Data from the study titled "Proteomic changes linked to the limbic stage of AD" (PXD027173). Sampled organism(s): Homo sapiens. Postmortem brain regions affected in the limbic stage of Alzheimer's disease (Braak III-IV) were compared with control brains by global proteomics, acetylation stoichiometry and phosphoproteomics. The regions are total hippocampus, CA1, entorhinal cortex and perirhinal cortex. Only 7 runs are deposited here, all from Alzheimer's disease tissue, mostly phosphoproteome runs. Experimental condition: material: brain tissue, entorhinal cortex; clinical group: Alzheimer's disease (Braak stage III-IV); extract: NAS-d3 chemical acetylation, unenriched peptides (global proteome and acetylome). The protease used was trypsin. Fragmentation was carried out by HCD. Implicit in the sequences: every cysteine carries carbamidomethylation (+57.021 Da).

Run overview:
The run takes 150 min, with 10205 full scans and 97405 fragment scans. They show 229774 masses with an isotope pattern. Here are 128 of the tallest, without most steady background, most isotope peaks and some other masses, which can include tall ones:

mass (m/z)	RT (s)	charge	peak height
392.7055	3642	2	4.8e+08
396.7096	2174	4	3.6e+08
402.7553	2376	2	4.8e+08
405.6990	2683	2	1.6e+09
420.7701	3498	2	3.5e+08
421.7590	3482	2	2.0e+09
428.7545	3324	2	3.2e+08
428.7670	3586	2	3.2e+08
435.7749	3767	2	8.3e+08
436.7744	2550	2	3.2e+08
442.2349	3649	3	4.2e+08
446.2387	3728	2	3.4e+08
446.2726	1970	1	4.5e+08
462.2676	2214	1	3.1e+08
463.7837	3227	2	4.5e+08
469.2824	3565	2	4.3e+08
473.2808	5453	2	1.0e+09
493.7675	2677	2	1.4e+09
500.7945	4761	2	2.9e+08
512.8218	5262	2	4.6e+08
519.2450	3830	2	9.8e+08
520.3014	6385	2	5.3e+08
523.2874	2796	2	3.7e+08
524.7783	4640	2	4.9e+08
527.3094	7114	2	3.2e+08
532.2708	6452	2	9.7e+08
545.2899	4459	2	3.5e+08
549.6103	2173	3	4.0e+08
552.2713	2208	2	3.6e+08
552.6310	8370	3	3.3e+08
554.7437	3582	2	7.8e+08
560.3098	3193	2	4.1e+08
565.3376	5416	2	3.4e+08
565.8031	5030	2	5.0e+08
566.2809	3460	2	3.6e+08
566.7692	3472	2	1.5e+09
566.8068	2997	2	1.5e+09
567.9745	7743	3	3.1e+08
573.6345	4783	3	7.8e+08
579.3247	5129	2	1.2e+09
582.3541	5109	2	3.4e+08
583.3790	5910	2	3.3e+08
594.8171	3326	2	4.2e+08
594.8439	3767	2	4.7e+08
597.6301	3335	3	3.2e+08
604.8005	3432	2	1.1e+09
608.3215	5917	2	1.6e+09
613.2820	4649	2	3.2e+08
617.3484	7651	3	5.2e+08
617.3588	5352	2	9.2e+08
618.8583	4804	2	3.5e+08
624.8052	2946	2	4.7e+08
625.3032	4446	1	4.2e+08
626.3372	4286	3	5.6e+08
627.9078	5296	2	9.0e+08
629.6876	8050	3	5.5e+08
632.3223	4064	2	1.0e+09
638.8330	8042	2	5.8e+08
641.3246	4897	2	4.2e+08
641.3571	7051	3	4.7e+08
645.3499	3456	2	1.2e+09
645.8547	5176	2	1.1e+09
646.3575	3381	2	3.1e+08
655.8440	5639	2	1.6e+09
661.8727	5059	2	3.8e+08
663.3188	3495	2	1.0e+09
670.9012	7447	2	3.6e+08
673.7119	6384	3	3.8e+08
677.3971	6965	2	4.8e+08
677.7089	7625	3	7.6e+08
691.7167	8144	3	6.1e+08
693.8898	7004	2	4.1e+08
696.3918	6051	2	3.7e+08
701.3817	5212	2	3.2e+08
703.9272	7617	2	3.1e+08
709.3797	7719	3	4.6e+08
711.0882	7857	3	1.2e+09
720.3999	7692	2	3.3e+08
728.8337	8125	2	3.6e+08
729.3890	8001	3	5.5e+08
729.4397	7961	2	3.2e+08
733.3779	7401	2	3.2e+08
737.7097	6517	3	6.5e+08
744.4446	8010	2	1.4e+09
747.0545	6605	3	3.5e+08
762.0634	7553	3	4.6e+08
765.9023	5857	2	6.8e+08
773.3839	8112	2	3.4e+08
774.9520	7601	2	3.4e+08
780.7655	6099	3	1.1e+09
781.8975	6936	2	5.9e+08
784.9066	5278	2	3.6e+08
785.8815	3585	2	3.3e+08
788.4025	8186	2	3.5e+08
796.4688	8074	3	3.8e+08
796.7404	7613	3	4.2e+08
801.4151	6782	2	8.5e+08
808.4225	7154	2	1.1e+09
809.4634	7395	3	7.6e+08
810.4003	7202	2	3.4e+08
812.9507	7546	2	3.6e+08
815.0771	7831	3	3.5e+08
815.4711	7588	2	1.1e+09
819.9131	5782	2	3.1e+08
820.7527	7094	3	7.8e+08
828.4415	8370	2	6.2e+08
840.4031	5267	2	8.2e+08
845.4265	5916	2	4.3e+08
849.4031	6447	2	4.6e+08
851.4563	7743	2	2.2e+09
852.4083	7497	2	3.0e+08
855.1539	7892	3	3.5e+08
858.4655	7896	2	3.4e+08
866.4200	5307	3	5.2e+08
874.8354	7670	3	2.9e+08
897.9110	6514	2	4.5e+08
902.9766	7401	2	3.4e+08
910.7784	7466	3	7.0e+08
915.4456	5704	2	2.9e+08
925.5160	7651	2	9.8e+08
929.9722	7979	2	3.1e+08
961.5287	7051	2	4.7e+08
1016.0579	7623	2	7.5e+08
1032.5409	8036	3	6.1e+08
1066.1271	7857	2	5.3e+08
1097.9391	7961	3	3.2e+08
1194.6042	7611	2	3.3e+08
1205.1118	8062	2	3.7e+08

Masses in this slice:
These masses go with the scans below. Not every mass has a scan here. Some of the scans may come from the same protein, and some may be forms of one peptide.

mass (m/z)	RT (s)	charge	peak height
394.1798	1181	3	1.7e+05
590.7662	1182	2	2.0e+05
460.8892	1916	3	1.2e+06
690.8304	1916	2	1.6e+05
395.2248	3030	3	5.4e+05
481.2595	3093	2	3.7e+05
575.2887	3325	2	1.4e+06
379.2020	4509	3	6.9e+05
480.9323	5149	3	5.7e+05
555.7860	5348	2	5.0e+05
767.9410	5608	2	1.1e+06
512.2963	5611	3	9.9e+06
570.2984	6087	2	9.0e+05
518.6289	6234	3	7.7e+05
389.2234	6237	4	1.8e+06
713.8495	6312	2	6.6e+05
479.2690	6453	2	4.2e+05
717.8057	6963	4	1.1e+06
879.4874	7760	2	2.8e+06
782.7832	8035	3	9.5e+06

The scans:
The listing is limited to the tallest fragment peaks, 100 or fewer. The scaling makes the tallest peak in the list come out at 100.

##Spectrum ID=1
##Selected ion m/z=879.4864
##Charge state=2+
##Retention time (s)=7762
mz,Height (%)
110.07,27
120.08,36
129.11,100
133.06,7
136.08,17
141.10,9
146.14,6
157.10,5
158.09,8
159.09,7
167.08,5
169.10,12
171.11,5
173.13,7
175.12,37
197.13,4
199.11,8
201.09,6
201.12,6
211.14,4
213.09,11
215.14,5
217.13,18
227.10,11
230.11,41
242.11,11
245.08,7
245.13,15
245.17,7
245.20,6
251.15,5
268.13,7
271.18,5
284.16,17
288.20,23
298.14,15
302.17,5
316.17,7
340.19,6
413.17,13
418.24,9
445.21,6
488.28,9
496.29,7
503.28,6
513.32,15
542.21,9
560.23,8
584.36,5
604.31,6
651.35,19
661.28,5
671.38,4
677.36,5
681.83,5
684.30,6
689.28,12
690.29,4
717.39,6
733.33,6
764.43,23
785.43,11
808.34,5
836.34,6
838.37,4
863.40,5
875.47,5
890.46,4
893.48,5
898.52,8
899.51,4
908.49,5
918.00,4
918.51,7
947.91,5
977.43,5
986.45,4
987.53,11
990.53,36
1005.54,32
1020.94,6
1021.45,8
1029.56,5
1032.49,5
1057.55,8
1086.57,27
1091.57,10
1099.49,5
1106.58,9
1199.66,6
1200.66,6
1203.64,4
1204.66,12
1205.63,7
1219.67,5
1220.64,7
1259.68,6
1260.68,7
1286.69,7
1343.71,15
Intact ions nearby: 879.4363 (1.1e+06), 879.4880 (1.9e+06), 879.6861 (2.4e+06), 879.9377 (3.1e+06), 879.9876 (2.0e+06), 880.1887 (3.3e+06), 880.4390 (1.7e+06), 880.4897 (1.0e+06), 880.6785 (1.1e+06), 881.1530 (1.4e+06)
Annotated peaks: [(175.12, "y1 +R"), (288.20, "y2 +L"), (513.32, "y4 +PQ"), (584.36, "y5 +A"), (671.38, "y6 +S"), (785.43, "y7 +N"), (1029.56, "y9 +ML"), (1086.57, "y10 +G"), (1199.66, "y11 +I"), (1286.69, "y12 +S"), (1343.71, "y13 +G"), (302.17, "b3 +TSL"), (158.09, "y1-NH3"), (271.18, "y2-NH3"), (496.29, "y4-NH3"), (284.16, "b3-H2O"), (1200.66, "y11 isotope")]
Suggested sequence: TSLLGSIGMLNSAPQLR (very strong, 98%)
Source protein: WD repeat-containing protein 7 (WDR7, Q9Y4E6)

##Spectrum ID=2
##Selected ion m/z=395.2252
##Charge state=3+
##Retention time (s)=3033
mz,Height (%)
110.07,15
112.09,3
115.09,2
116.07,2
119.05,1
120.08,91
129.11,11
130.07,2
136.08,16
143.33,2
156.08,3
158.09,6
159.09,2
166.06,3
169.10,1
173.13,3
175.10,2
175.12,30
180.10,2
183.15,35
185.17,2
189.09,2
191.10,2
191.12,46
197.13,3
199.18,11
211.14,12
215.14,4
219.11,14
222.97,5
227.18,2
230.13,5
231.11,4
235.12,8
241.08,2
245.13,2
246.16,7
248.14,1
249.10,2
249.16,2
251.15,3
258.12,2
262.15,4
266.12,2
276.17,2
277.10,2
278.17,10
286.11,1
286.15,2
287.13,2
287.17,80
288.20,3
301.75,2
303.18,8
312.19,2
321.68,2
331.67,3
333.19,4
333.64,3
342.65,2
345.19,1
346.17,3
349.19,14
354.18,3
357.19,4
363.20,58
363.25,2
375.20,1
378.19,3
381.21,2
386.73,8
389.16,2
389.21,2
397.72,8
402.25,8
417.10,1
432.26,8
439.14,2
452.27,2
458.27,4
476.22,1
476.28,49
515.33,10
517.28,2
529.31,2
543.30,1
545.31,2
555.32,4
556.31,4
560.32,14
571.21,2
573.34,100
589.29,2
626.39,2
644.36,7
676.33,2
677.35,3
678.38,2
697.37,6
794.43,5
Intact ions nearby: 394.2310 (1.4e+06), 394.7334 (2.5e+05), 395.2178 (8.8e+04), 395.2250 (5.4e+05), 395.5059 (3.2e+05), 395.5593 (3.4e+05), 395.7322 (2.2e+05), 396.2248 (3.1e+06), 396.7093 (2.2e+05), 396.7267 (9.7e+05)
Annotated peaks: [(175.12, "y1 +R"), (246.16, "y2 +A"), (333.19, "y3 +S"), (432.26, "y4 +V"), (560.32, "y5 +Q"), (697.37, "y6 +H"), (349.19, "y6++"), (794.43, "y7 +P"), (397.72, "y7++"), (227.18, "b2 +LL"), (158.09, "y1-NH3"), (389.21, "y7-NH3++"), (199.18, "a2"), (110.07, "immonium H"), (112.09, "immonium R-NH3"), (136.08, "immonium Y")]
Suggested sequence: LLYPHQVSAR (very strong, 99%)
Source protein: WD repeat-containing protein 7 (WDR7, Q9Y4E6)

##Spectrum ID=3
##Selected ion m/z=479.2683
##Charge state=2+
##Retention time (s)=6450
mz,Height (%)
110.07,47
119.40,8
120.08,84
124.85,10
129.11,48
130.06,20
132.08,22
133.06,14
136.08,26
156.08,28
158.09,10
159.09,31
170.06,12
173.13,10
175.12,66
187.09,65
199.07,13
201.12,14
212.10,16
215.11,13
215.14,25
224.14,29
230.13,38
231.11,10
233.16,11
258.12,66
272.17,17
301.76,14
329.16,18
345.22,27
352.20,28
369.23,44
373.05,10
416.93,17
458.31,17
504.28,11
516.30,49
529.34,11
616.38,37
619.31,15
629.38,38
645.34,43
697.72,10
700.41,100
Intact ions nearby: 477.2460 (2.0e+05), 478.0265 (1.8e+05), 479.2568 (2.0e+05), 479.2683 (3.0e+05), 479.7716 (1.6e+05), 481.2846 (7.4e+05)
Annotated peaks: [(175.12, "y1 +R"), (272.17, "y2 +P"), (369.23, "y3 +P"), (516.30, "y4 +F"), (629.38, "y5 +L"), (700.41, "y6 +A"), (258.12, "b2 +AW"), (329.16, "b3 +A"), (158.09, "y1-NH3"), (352.20, "y3-NH3"), (230.13, "a2"), (120.08, "immonium F"), (159.09, "immonium W")]
Suggested sequence: AWALFPPR (very strong, 99%)
Source protein: a variant or close relative of Protein tweety homolog 1 (TTYH1, Q9H313)

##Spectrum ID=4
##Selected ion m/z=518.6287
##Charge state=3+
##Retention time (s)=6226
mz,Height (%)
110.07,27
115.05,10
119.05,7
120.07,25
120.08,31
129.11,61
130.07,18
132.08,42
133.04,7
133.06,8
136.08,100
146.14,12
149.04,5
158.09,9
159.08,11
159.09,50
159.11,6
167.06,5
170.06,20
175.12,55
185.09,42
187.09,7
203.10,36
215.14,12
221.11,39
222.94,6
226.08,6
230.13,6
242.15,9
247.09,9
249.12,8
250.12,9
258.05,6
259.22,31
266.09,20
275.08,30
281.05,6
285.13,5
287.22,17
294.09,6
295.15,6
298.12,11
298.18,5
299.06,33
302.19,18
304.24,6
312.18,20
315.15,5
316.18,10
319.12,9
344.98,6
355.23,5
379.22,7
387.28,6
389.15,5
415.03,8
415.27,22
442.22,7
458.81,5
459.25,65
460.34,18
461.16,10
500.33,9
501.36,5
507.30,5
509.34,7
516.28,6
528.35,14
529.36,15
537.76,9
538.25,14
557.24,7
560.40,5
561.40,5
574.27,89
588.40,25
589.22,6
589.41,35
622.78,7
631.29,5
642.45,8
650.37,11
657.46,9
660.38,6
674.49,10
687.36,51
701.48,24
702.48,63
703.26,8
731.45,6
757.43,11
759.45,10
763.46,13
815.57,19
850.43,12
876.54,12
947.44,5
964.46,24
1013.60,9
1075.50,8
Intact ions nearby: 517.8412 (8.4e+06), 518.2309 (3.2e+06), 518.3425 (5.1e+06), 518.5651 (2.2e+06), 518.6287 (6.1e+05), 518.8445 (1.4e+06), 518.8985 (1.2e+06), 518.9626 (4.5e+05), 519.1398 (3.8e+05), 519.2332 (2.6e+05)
Annotated peaks: [(175.12, "y1 +R"), (650.37, "y5"), (763.46, "y6 +L"), (876.54, "y7 +L"), (1013.60, "y8 +H"), (507.30, "y8++"), (185.09, "b2 +PS"), (158.09, "y1-NH3"), (110.07, "immonium H"), (159.09, "immonium W")]
Suggested sequence: PSAWVHLLHQLPR (very weak, 35%)
Source protein: Protein tweety homolog 1 (TTYH1, Q9H313), if the peptide is right

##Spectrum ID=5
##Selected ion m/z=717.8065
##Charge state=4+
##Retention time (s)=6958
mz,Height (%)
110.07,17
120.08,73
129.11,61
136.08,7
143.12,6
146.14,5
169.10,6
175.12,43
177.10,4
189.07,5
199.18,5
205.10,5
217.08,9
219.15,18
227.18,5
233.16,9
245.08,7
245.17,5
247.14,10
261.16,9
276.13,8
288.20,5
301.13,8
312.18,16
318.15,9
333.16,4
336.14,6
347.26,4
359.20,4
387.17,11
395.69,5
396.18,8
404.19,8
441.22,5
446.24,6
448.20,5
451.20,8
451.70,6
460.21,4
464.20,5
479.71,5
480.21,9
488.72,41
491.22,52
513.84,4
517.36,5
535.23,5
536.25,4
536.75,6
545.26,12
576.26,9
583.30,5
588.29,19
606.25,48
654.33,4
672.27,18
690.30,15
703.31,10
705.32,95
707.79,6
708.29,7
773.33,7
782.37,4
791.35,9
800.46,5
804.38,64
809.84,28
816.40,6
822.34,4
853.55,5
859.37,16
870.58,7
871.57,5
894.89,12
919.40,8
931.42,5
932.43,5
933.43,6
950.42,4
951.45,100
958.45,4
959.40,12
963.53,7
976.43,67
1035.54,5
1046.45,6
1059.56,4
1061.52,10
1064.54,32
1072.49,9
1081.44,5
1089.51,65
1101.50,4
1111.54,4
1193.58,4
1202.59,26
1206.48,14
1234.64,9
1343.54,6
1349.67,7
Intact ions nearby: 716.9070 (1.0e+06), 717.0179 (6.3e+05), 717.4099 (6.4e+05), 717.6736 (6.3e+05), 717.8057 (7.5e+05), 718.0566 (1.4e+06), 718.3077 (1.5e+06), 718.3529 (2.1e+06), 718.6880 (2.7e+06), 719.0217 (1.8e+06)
Annotated peaks: [(175.12, "y1 +R"), (312.18, "y2 +H"), (441.22, "y3 +E"), (588.29, "y4 +F"), (703.31, "y5 +D"), (816.40, "y6 +L"), (931.42, "y7 +D"), (1046.45, "y8 +D"), (1206.48, "y9 +C"), (1343.54, "y10 +H"), (672.27, "y10++"), (707.79, "y11++ +A"), (809.84, "y13++ +GF"), (859.37, "y14++ +V"), (894.89, "y15++ +A"), (959.40, "y16++ +E"), (1081.44, "y18++ +DE"), (189.07, "b2 +MG"), (336.14, "b3 +F"), (464.20, "b4 +Q"), (535.23, "b5 +A"), (822.34, "b8 +ATD"), (950.42, "y16-H2O++"), (690.30, "b7-NH3"), (276.13, "internal GFA"), (333.16, "internal GFQ"), (404.19, "internal GFQA"), (110.07, "immonium H"), (120.08, "immonium F"), (708.29, "y11++ isotope"), (932.43, "y7 isotope")]
Suggested sequence: MGFQAATDEEAVGFAHCDDLDFEHR (very strong, 99%)
Source protein: Vesicular inhibitory amino acid transporter (SLC32A1, Q9H598)

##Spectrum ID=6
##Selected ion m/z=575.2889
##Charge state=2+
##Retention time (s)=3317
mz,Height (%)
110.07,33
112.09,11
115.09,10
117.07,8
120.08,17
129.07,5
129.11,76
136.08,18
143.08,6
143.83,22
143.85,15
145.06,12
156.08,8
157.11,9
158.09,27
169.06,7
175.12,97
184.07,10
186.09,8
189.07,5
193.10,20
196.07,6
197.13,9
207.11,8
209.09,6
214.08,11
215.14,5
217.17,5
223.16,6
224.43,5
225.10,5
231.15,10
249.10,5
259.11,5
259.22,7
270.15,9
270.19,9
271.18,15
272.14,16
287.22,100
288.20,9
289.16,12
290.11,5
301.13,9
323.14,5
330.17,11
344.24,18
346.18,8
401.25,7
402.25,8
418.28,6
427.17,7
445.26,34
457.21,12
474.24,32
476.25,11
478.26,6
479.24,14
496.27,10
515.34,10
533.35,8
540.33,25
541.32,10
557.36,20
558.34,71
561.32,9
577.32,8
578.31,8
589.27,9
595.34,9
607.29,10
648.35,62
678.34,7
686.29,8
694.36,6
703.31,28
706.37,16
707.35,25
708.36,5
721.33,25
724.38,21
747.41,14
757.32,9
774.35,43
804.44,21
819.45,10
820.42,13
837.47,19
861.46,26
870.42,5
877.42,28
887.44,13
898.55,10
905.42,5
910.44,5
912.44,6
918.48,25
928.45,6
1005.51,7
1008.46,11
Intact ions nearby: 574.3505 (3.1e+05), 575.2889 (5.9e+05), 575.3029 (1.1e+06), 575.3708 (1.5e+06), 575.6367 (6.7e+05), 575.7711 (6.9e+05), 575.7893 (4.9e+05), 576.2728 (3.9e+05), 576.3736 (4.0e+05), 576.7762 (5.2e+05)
Annotated peaks: [(175.12, "y1 +R"), (288.20, "y2 +I"), (561.32, "y4 +CI"), (648.35, "y5 +S"), (747.41, "y6 +V"), (804.44, "y7 +G"), (861.46, "y8 +G"), (918.48, "y9 +G"), (1005.51, "y10 +S"), (145.06, "b2 +GS"), (157.11, "y1-H2O"), (158.09, "y1-NH3"), (270.19, "y2-H2O"), (271.18, "y2-NH3"), (214.08, "b3-H2O"), (117.07, "a2"), (259.11, "internal SGGG"), (112.09, "immonium R-NH3")]
Suggested sequence: GSSGGGVSCIIR (very strong, 99%)
Source protein: Butyrophilin subfamily 3 member A3 (BTN3A3, O00478)

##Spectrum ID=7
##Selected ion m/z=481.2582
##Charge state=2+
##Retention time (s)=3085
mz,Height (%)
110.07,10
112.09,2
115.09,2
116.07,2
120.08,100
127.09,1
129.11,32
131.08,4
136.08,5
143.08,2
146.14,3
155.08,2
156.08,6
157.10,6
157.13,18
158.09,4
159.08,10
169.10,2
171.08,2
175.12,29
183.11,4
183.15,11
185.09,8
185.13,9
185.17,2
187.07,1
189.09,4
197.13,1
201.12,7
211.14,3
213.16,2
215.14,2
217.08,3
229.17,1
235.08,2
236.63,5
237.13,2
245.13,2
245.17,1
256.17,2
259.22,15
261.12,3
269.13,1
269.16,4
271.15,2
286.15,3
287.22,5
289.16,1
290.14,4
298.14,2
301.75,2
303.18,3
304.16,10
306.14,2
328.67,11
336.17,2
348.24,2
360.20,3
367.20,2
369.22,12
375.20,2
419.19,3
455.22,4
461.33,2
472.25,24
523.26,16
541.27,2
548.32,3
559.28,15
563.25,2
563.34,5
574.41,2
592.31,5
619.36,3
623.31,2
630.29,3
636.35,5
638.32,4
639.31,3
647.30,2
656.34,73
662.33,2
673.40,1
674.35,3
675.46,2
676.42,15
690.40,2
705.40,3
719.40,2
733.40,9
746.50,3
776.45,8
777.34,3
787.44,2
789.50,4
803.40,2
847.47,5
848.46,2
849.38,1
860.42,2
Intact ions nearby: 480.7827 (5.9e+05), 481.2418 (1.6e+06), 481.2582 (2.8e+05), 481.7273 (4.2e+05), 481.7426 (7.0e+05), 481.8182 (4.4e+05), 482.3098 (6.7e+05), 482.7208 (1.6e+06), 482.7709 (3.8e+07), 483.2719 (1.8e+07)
Annotated peaks: [(175.12, "y1 +R"), (289.16, "y2 +N"), (360.20, "y3 +A"), (523.26, "y4 +Y"), (636.35, "y5 +I"), (733.40, "y6 +P"), (367.20, "y6++"), (158.09, "y1-NH3"), (201.12, "a2"), (472.25, "p-H2O++"), (112.09, "immonium R-NH3"), (136.08, "immonium Y")]
Suggested sequence: EVPIYANR (strong, 90%)
Source protein: Disintegrin and metalloproteinase domain-containing protein 9 (ADAM9, Q13443)

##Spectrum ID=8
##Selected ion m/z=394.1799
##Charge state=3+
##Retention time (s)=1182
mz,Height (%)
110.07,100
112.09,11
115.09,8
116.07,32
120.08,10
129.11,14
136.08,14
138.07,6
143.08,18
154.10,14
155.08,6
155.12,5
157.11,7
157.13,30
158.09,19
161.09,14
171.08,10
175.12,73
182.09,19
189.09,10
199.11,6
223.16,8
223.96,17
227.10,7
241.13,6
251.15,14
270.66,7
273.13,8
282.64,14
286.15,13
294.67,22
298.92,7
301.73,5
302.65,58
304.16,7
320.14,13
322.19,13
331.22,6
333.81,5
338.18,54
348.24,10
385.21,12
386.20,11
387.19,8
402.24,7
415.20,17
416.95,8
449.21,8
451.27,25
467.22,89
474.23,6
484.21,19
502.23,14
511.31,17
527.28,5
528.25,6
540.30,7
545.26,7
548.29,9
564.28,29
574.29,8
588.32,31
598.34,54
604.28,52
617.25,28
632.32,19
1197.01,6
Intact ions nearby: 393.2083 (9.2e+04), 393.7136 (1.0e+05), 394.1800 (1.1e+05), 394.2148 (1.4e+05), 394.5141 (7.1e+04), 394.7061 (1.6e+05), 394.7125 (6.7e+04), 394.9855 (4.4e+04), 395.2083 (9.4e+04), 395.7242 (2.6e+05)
Annotated peaks: [(175.12, "y1 +R"), (338.18, "y2 +Y"), (467.22, "y3 +E"), (564.28, "y4 +P"), (282.64, "y4++"), (286.15, "b2 +RE"), (415.20, "b3 +E"), (502.23, "b4 +S"), (617.25, "b5 +D"), (157.11, "y1-H2O"), (158.09, "y1-NH3"), (449.21, "y3-H2O"), (484.21, "b4-H2O"), (387.19, "a3"), (474.23, "a4"), (112.09, "immonium R-NH3"), (136.08, "immonium Y")]
Suggested sequence: REESDPEYR (very strong, 99%)
Source protein: WD repeat-containing protein 7 (WDR7, Q9Y4E6)

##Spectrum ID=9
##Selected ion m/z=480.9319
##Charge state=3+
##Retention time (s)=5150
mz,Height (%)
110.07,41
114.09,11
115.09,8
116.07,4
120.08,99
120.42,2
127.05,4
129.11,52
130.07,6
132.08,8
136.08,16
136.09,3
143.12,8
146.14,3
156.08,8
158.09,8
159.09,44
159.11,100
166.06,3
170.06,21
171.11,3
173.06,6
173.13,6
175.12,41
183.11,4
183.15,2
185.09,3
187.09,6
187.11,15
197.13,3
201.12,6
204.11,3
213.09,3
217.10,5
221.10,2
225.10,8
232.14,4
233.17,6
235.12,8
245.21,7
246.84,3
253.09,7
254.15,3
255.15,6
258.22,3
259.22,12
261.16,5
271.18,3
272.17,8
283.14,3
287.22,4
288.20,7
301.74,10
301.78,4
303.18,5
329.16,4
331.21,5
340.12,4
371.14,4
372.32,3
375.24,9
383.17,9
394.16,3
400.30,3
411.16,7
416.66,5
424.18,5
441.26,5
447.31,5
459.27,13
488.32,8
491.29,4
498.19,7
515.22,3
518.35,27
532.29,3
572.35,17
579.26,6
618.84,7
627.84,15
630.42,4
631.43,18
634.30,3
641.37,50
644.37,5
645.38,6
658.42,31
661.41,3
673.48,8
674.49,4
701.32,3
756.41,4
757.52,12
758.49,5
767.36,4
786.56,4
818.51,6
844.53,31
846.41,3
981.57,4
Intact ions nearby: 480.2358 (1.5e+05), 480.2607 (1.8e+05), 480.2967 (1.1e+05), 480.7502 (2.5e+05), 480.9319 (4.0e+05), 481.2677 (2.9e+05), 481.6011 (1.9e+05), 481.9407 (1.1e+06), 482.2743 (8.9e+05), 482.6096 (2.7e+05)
Annotated peaks: [(175.12, "y1 +R"), (288.20, "y2 +L"), (375.24, "y3 +S"), (488.32, "y4 +L"), (658.42, "y6 +GL"), (844.53, "y8 +SV"), (491.29, "y9++ +H"), (627.84, "y12++ +ASD"), (187.11, "b2 +SV"), (158.09, "y1-NH3"), (271.18, "y2-NH3"), (618.84, "y12-H2O++"), (159.11, "a2"), (340.12, "internal SDH"), (411.16, "internal ASDH"), (110.07, "immonium H")]
Suggested sequence: SVASDHSVGLLSLR (very strong, 99%)
Source protein: WD repeat-containing protein 7 (WDR7, Q9Y4E6)

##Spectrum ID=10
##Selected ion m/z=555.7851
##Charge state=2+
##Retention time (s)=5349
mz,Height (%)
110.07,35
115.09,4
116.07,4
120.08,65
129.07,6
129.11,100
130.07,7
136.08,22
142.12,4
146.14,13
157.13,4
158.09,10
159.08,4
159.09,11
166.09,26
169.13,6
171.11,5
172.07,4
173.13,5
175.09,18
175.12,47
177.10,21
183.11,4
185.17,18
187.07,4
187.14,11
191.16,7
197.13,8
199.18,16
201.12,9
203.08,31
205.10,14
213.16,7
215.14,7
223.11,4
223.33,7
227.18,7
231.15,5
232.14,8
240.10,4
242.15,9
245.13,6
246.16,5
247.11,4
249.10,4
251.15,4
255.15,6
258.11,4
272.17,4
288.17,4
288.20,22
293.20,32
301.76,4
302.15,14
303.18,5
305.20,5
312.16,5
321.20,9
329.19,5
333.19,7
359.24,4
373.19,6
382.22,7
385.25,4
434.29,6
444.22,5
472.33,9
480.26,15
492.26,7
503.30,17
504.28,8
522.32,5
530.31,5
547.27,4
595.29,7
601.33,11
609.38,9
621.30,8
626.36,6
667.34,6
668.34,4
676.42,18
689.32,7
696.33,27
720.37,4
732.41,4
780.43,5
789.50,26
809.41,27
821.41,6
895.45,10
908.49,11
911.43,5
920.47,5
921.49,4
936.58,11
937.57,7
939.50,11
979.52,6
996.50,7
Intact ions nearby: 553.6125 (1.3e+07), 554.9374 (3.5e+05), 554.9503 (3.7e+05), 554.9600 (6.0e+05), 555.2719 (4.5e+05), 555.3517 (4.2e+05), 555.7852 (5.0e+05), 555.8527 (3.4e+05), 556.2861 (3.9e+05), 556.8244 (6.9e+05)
Annotated peaks: [(175.12, "y1 +R"), (246.16, "y2 +A"), (333.19, "y3 +S"), (480.26, "y4 +F"), (595.29, "y5 +D"), (696.33, "y6 +T"), (809.41, "y7 +I"), (908.49, "y8 +V"), (979.52, "y9 +A"), (203.08, "b2 +MA"), (302.15, "b3 +V"), (158.09, "y1-NH3"), (175.09, "a2"), (547.27, "p-NH3++"), (385.25, "internal AVIT"), (120.08, "immonium F")]
Suggested sequence: MAVITDFSAR (very strong, 99%)
Source protein: Vacuolar protein sorting-associated protein 51 homolog (VPS51, Q9UID3)

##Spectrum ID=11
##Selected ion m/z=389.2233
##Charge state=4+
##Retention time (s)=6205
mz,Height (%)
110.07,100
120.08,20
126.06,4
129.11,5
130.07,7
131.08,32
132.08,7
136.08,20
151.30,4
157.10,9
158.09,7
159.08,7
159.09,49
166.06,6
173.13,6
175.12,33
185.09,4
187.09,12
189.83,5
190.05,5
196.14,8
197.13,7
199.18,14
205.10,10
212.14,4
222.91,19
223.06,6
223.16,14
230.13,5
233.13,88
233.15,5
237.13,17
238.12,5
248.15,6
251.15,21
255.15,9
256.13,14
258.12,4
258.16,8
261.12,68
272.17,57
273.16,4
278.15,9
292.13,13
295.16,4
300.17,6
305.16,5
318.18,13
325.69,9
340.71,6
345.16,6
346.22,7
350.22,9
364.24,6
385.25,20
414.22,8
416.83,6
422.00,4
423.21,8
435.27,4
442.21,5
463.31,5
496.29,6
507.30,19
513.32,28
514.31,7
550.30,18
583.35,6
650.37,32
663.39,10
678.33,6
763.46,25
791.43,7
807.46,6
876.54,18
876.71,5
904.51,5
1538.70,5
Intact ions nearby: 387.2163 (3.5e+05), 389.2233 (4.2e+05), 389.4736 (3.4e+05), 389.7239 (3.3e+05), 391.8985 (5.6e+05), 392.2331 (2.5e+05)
Annotated peaks: [(175.12, "y1 +R"), (272.17, "y2 +P"), (385.25, "y3 +L"), (513.32, "y4 +Q"), (650.37, "y5 +H"), (325.69, "y5++"), (763.46, "y6 +L"), (876.54, "y7 +L"), (507.30, "y8++ +H"), (185.09, "b2 +PS"), (256.13, "b3 +A"), (442.21, "b4 +W"), (678.33, "b6 +VH"), (791.43, "b7 +L"), (904.51, "b8 +L"), (158.09, "y1-NH3"), (255.15, "y2-NH3"), (496.29, "y4-NH3"), (238.12, "b3-H2O"), (157.10, "a2"), (414.22, "a4"), (131.08, "internal SA-CO"), (159.08, "internal SA"), (223.16, "internal HL-CO"), (230.13, "internal AW-CO"), (237.13, "internal VH"), (251.15, "internal HL"), (258.12, "internal AW"), (345.16, "internal SAW"), (350.22, "internal VHL"), (364.24, "internal HLL"), (423.21, "internal WVH"), (110.07, "immonium H"), (159.09, "immonium W")]
Suggested sequence: PSAWVHLLHQLPR (very strong, 99%)
Source protein: Protein tweety homolog 1 (TTYH1, Q9H313)

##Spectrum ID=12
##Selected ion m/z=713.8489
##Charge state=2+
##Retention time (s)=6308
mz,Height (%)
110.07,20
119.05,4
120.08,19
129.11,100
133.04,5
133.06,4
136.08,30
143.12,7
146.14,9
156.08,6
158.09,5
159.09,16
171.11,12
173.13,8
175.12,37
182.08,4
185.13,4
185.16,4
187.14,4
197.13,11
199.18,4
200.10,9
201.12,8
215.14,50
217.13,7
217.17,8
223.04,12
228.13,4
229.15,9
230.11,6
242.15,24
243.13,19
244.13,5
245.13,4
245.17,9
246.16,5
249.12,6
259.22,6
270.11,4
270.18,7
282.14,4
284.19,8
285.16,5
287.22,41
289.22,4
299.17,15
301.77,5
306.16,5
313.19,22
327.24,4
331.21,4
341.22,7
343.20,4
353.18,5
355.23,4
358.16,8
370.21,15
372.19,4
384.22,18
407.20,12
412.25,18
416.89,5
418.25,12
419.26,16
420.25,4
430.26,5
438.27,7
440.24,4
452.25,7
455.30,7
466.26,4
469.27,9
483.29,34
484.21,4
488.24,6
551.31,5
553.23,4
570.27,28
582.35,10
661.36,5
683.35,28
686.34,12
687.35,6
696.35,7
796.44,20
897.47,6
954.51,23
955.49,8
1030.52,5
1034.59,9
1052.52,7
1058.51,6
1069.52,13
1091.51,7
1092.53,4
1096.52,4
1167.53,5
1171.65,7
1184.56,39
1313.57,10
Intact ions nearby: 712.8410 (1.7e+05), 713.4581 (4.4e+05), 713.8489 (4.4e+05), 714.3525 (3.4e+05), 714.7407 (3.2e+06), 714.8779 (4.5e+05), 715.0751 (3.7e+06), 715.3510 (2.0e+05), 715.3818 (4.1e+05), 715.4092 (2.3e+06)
Annotated peaks: [(175.12, "y1 +R"), (306.16, "y2 +M"), (407.20, "y3 +T"), (570.27, "y4 +Y"), (683.35, "y5 +L"), (796.44, "y6 +L"), (897.47, "y7 +T"), (954.51, "y8 +G"), (1069.52, "y9 +D"), (1184.56, "y10 +D"), (1313.57, "y11 +E"), (243.13, "b2 +LE"), (358.16, "b3 +D"), (158.09, "y1-NH3"), (553.23, "y4-NH3"), (440.24, "y7-H2O++"), (1052.52, "y9-NH3"), (1167.53, "y10-NH3"), (215.14, "a2"), (136.08, "immonium Y")]
Suggested sequence: LEDDGTLLYTMR (very strong, 99%)
Source protein: Gamma-aminobutyric acid receptor subunit alpha-5 (GABRA5, P31644)

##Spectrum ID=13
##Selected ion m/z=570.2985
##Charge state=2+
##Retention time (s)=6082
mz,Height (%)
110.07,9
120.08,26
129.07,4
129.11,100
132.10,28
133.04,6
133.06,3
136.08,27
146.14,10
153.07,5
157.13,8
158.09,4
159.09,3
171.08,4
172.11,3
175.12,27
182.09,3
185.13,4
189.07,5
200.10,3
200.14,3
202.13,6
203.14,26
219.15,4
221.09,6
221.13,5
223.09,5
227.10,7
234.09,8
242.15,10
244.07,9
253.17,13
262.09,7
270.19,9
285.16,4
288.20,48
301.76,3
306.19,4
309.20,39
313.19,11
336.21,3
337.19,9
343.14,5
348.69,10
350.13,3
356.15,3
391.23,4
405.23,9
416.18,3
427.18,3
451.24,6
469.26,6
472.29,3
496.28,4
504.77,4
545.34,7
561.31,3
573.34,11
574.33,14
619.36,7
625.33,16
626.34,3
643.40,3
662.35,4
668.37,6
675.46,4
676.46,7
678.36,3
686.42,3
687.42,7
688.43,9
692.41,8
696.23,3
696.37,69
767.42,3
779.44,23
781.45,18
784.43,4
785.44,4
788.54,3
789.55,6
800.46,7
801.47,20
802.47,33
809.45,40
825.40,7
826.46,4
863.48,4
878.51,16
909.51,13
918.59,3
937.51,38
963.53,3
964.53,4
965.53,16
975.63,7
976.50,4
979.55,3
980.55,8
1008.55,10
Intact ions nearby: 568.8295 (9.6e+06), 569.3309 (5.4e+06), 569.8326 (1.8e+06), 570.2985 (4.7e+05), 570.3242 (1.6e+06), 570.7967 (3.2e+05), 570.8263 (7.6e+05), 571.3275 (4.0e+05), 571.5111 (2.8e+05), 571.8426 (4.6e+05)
Annotated peaks: [(175.12, "y1 +R"), (545.34, "y5"), (692.41, "y6 +F"), (779.44, "y7 +S"), (878.51, "y8 +V"), (979.55, "y9 +T"), (262.09, "b2 +CT"), (158.09, "y1-NH3"), (244.07, "b2-H2O"), (343.14, "b3-H2O"), (133.04, "a1"), (234.09, "a2"), (120.08, "immonium F")]
Suggested sequence: CTVSFGLLSR (strong, 85%)
Source protein: WD repeat-containing protein 7 (WDR7, Q9Y4E6)

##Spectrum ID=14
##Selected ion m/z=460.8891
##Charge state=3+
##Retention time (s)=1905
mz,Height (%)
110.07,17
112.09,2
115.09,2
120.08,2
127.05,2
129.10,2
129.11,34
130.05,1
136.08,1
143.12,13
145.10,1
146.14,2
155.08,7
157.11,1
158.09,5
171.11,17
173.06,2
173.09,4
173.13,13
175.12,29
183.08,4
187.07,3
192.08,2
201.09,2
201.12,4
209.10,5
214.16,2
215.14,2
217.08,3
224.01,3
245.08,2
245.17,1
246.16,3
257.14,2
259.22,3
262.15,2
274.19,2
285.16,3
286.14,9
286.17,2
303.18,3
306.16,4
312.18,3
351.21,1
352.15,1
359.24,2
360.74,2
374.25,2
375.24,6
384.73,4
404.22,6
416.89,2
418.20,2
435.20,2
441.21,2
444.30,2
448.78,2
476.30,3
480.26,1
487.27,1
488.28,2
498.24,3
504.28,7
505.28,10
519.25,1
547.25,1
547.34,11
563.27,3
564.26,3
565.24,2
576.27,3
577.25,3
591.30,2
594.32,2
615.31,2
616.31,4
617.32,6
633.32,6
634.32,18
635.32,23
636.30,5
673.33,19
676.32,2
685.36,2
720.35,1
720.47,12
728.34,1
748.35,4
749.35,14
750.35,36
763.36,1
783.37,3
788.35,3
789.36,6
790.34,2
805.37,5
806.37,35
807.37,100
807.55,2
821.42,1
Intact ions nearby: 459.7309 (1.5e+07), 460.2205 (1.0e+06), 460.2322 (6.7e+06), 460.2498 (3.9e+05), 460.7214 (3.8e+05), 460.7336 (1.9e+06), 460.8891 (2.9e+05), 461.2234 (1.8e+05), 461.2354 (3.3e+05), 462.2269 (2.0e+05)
Annotated peaks: [(175.12, "y1 +R"), (246.16, "y2 +A"), (303.18, "y3 +G"), (404.22, "y4 +T"), (519.25, "y5 +D"), (576.27, "y6 +G"), (673.33, "y7 +P"), (441.21, "y9++ +AH"), (201.09, "b2 +EA"), (157.11, "y1-H2O"), (158.09, "y1-NH3"), (183.08, "b2-H2O"), (173.09, "a2"), (110.07, "immonium H"), (112.09, "immonium R-NH3")]
Suggested sequence: EAEGLAHPGDTGAR (very strong, 99%)
Source protein: APC membrane recruitment protein 2 (AMER2, Q8N7J2)

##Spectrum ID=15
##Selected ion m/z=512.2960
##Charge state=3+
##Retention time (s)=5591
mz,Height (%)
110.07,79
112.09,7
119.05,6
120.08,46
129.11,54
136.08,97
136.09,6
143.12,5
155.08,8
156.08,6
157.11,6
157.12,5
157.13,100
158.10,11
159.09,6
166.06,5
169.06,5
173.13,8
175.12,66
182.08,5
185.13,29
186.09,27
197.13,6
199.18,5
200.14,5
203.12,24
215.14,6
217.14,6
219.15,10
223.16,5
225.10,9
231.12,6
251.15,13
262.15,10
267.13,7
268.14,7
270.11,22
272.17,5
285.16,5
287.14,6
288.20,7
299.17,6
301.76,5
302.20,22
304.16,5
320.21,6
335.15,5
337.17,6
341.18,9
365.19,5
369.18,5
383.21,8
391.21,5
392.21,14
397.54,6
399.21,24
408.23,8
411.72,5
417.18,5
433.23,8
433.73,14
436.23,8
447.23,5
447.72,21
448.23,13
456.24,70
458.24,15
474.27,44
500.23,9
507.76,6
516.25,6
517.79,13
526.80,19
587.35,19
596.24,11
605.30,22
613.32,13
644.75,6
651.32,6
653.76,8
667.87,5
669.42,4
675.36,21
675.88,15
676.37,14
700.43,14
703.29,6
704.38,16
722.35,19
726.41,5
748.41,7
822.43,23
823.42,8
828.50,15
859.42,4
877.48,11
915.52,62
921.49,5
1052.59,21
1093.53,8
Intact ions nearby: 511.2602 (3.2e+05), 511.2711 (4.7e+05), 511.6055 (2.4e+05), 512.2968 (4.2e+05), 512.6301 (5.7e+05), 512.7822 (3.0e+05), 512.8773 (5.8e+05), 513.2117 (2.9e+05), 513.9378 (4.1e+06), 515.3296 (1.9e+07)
Annotated peaks: [(175.12, "y1 +R"), (304.16, "y2 +E"), (474.27, "y4 +GL"), (587.35, "y5 +L"), (700.43, "y6 +L"), (828.50, "y7 +Q"), (915.52, "y8 +S"), (1052.59, "y9 +H"), (526.80, "y9++"), (675.88, "y12++ +ANI"), (185.13, "b2 +AL"), (157.11, "y1-H2O"), (287.14, "y2-NH3"), (517.79, "y9-H2O++"), (157.13, "a2"), (299.17, "internal LAN"), (365.19, "internal NIH"), (436.23, "internal ANIH"), (110.07, "immonium H"), (112.09, "immonium R-NH3")]
Suggested sequence: ALANIHSQLLGLER (very strong, 99%)
Source protein: Protein tweety homolog 1 (TTYH1, Q9H313)

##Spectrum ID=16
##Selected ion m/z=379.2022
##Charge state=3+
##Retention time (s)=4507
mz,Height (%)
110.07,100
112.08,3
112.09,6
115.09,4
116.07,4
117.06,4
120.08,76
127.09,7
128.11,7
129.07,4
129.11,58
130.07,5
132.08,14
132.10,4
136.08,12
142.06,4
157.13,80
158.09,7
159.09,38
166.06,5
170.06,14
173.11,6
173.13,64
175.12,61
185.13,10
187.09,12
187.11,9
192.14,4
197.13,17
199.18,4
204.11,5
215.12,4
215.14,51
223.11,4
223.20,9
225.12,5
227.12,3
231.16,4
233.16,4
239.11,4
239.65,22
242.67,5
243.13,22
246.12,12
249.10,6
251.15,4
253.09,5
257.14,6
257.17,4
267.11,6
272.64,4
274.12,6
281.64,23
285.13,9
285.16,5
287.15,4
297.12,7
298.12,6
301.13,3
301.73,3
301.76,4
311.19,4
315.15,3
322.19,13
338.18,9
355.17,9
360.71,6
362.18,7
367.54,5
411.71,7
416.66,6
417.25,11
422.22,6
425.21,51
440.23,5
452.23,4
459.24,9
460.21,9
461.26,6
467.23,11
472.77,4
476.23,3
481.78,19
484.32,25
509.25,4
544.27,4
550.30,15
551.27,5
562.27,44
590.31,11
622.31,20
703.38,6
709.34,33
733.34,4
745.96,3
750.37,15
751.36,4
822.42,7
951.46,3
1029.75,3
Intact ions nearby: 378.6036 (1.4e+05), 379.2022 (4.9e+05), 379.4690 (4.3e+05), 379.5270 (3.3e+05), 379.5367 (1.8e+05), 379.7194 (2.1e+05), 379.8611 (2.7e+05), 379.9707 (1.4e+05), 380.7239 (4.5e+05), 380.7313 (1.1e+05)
Annotated peaks: [(175.12, "y1 +R"), (338.18, "y2 +Y"), (425.21, "y3 +S"), (562.27, "y4 +H"), (281.64, "y4++"), (709.34, "y5 +F"), (355.17, "y5++"), (822.42, "y6 +L"), (411.71, "y6++"), (951.46, "y7 +E"), (476.23, "y7++"), (185.13, "b2 +AI"), (158.09, "y1-NH3"), (544.27, "y4-H2O"), (272.64, "y4-H2O++"), (467.23, "y7-H2O++"), (157.13, "a2"), (215.14, "internal IE-CO"), (225.12, "internal IE-H2O"), (243.13, "internal IE"), (257.14, "internal FH-CO"), (285.13, "internal FH"), (110.07, "immonium H"), (112.09, "immonium R-NH3"), (120.08, "immonium F"), (136.08, "immonium Y")]
Suggested sequence: AIELFHSYR (very strong, 99%)
Source protein: Tyrosine-protein phosphatase non-receptor type 9 (PTPN9, P43378)

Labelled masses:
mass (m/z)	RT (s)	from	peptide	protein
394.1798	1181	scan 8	REESDPEYR	WDR7
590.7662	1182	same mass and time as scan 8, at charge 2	REESDPEYR	WDR7
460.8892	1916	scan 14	EAEGLAHPGDTGAR	AMER2
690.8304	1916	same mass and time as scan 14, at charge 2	EAEGLAHPGDTGAR	AMER2
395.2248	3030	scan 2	LLYPHQVSAR	WDR7
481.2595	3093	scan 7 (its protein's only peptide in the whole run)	EVPIYANR	ADAM9 (rests on one peptide)
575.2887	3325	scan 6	GSSGGGVSCIIR	BTN3A3
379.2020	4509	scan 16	AIELFHSYR	PTPN9
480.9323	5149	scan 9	SVASDHSVGLLSLR	WDR7
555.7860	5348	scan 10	MAVITDFSAR	VPS51
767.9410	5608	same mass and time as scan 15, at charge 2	ALANIHSQLLGLER	TTYH1
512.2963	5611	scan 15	ALANIHSQLLGLER	TTYH1
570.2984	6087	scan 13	CTVSFGLLSR	WDR7
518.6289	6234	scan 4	PSAWVHLLHQLPR (only a guess)	TTYH1, if the peptide is right
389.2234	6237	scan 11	PSAWVHLLHQLPR	TTYH1
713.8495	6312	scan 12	LEDDGTLLYTMR	GABRA5
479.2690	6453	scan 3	AWALFPPR	a variant or close relative of TTYH1
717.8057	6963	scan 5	MGFQAATDEEAVGFAHCDDLDFEHR	SLC32A1
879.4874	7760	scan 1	TSLLGSIGMLNSAPQLR	WDR7
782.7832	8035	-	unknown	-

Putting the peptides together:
- Scans 1, 2, 8, 9 and 13: 5 peptides of WD repeat-containing protein 7 (WDR7, Q9Y4E6). These scans cover residues 470-479, 535-548, 773-781, 831-840 and 1426-1442 of its 1490 residues.
- Scans 3, 11 and 15: 3 peptides of Protein tweety homolog 1 (TTYH1, Q9H313) or of its close relatives. Scan 4 may belong here too.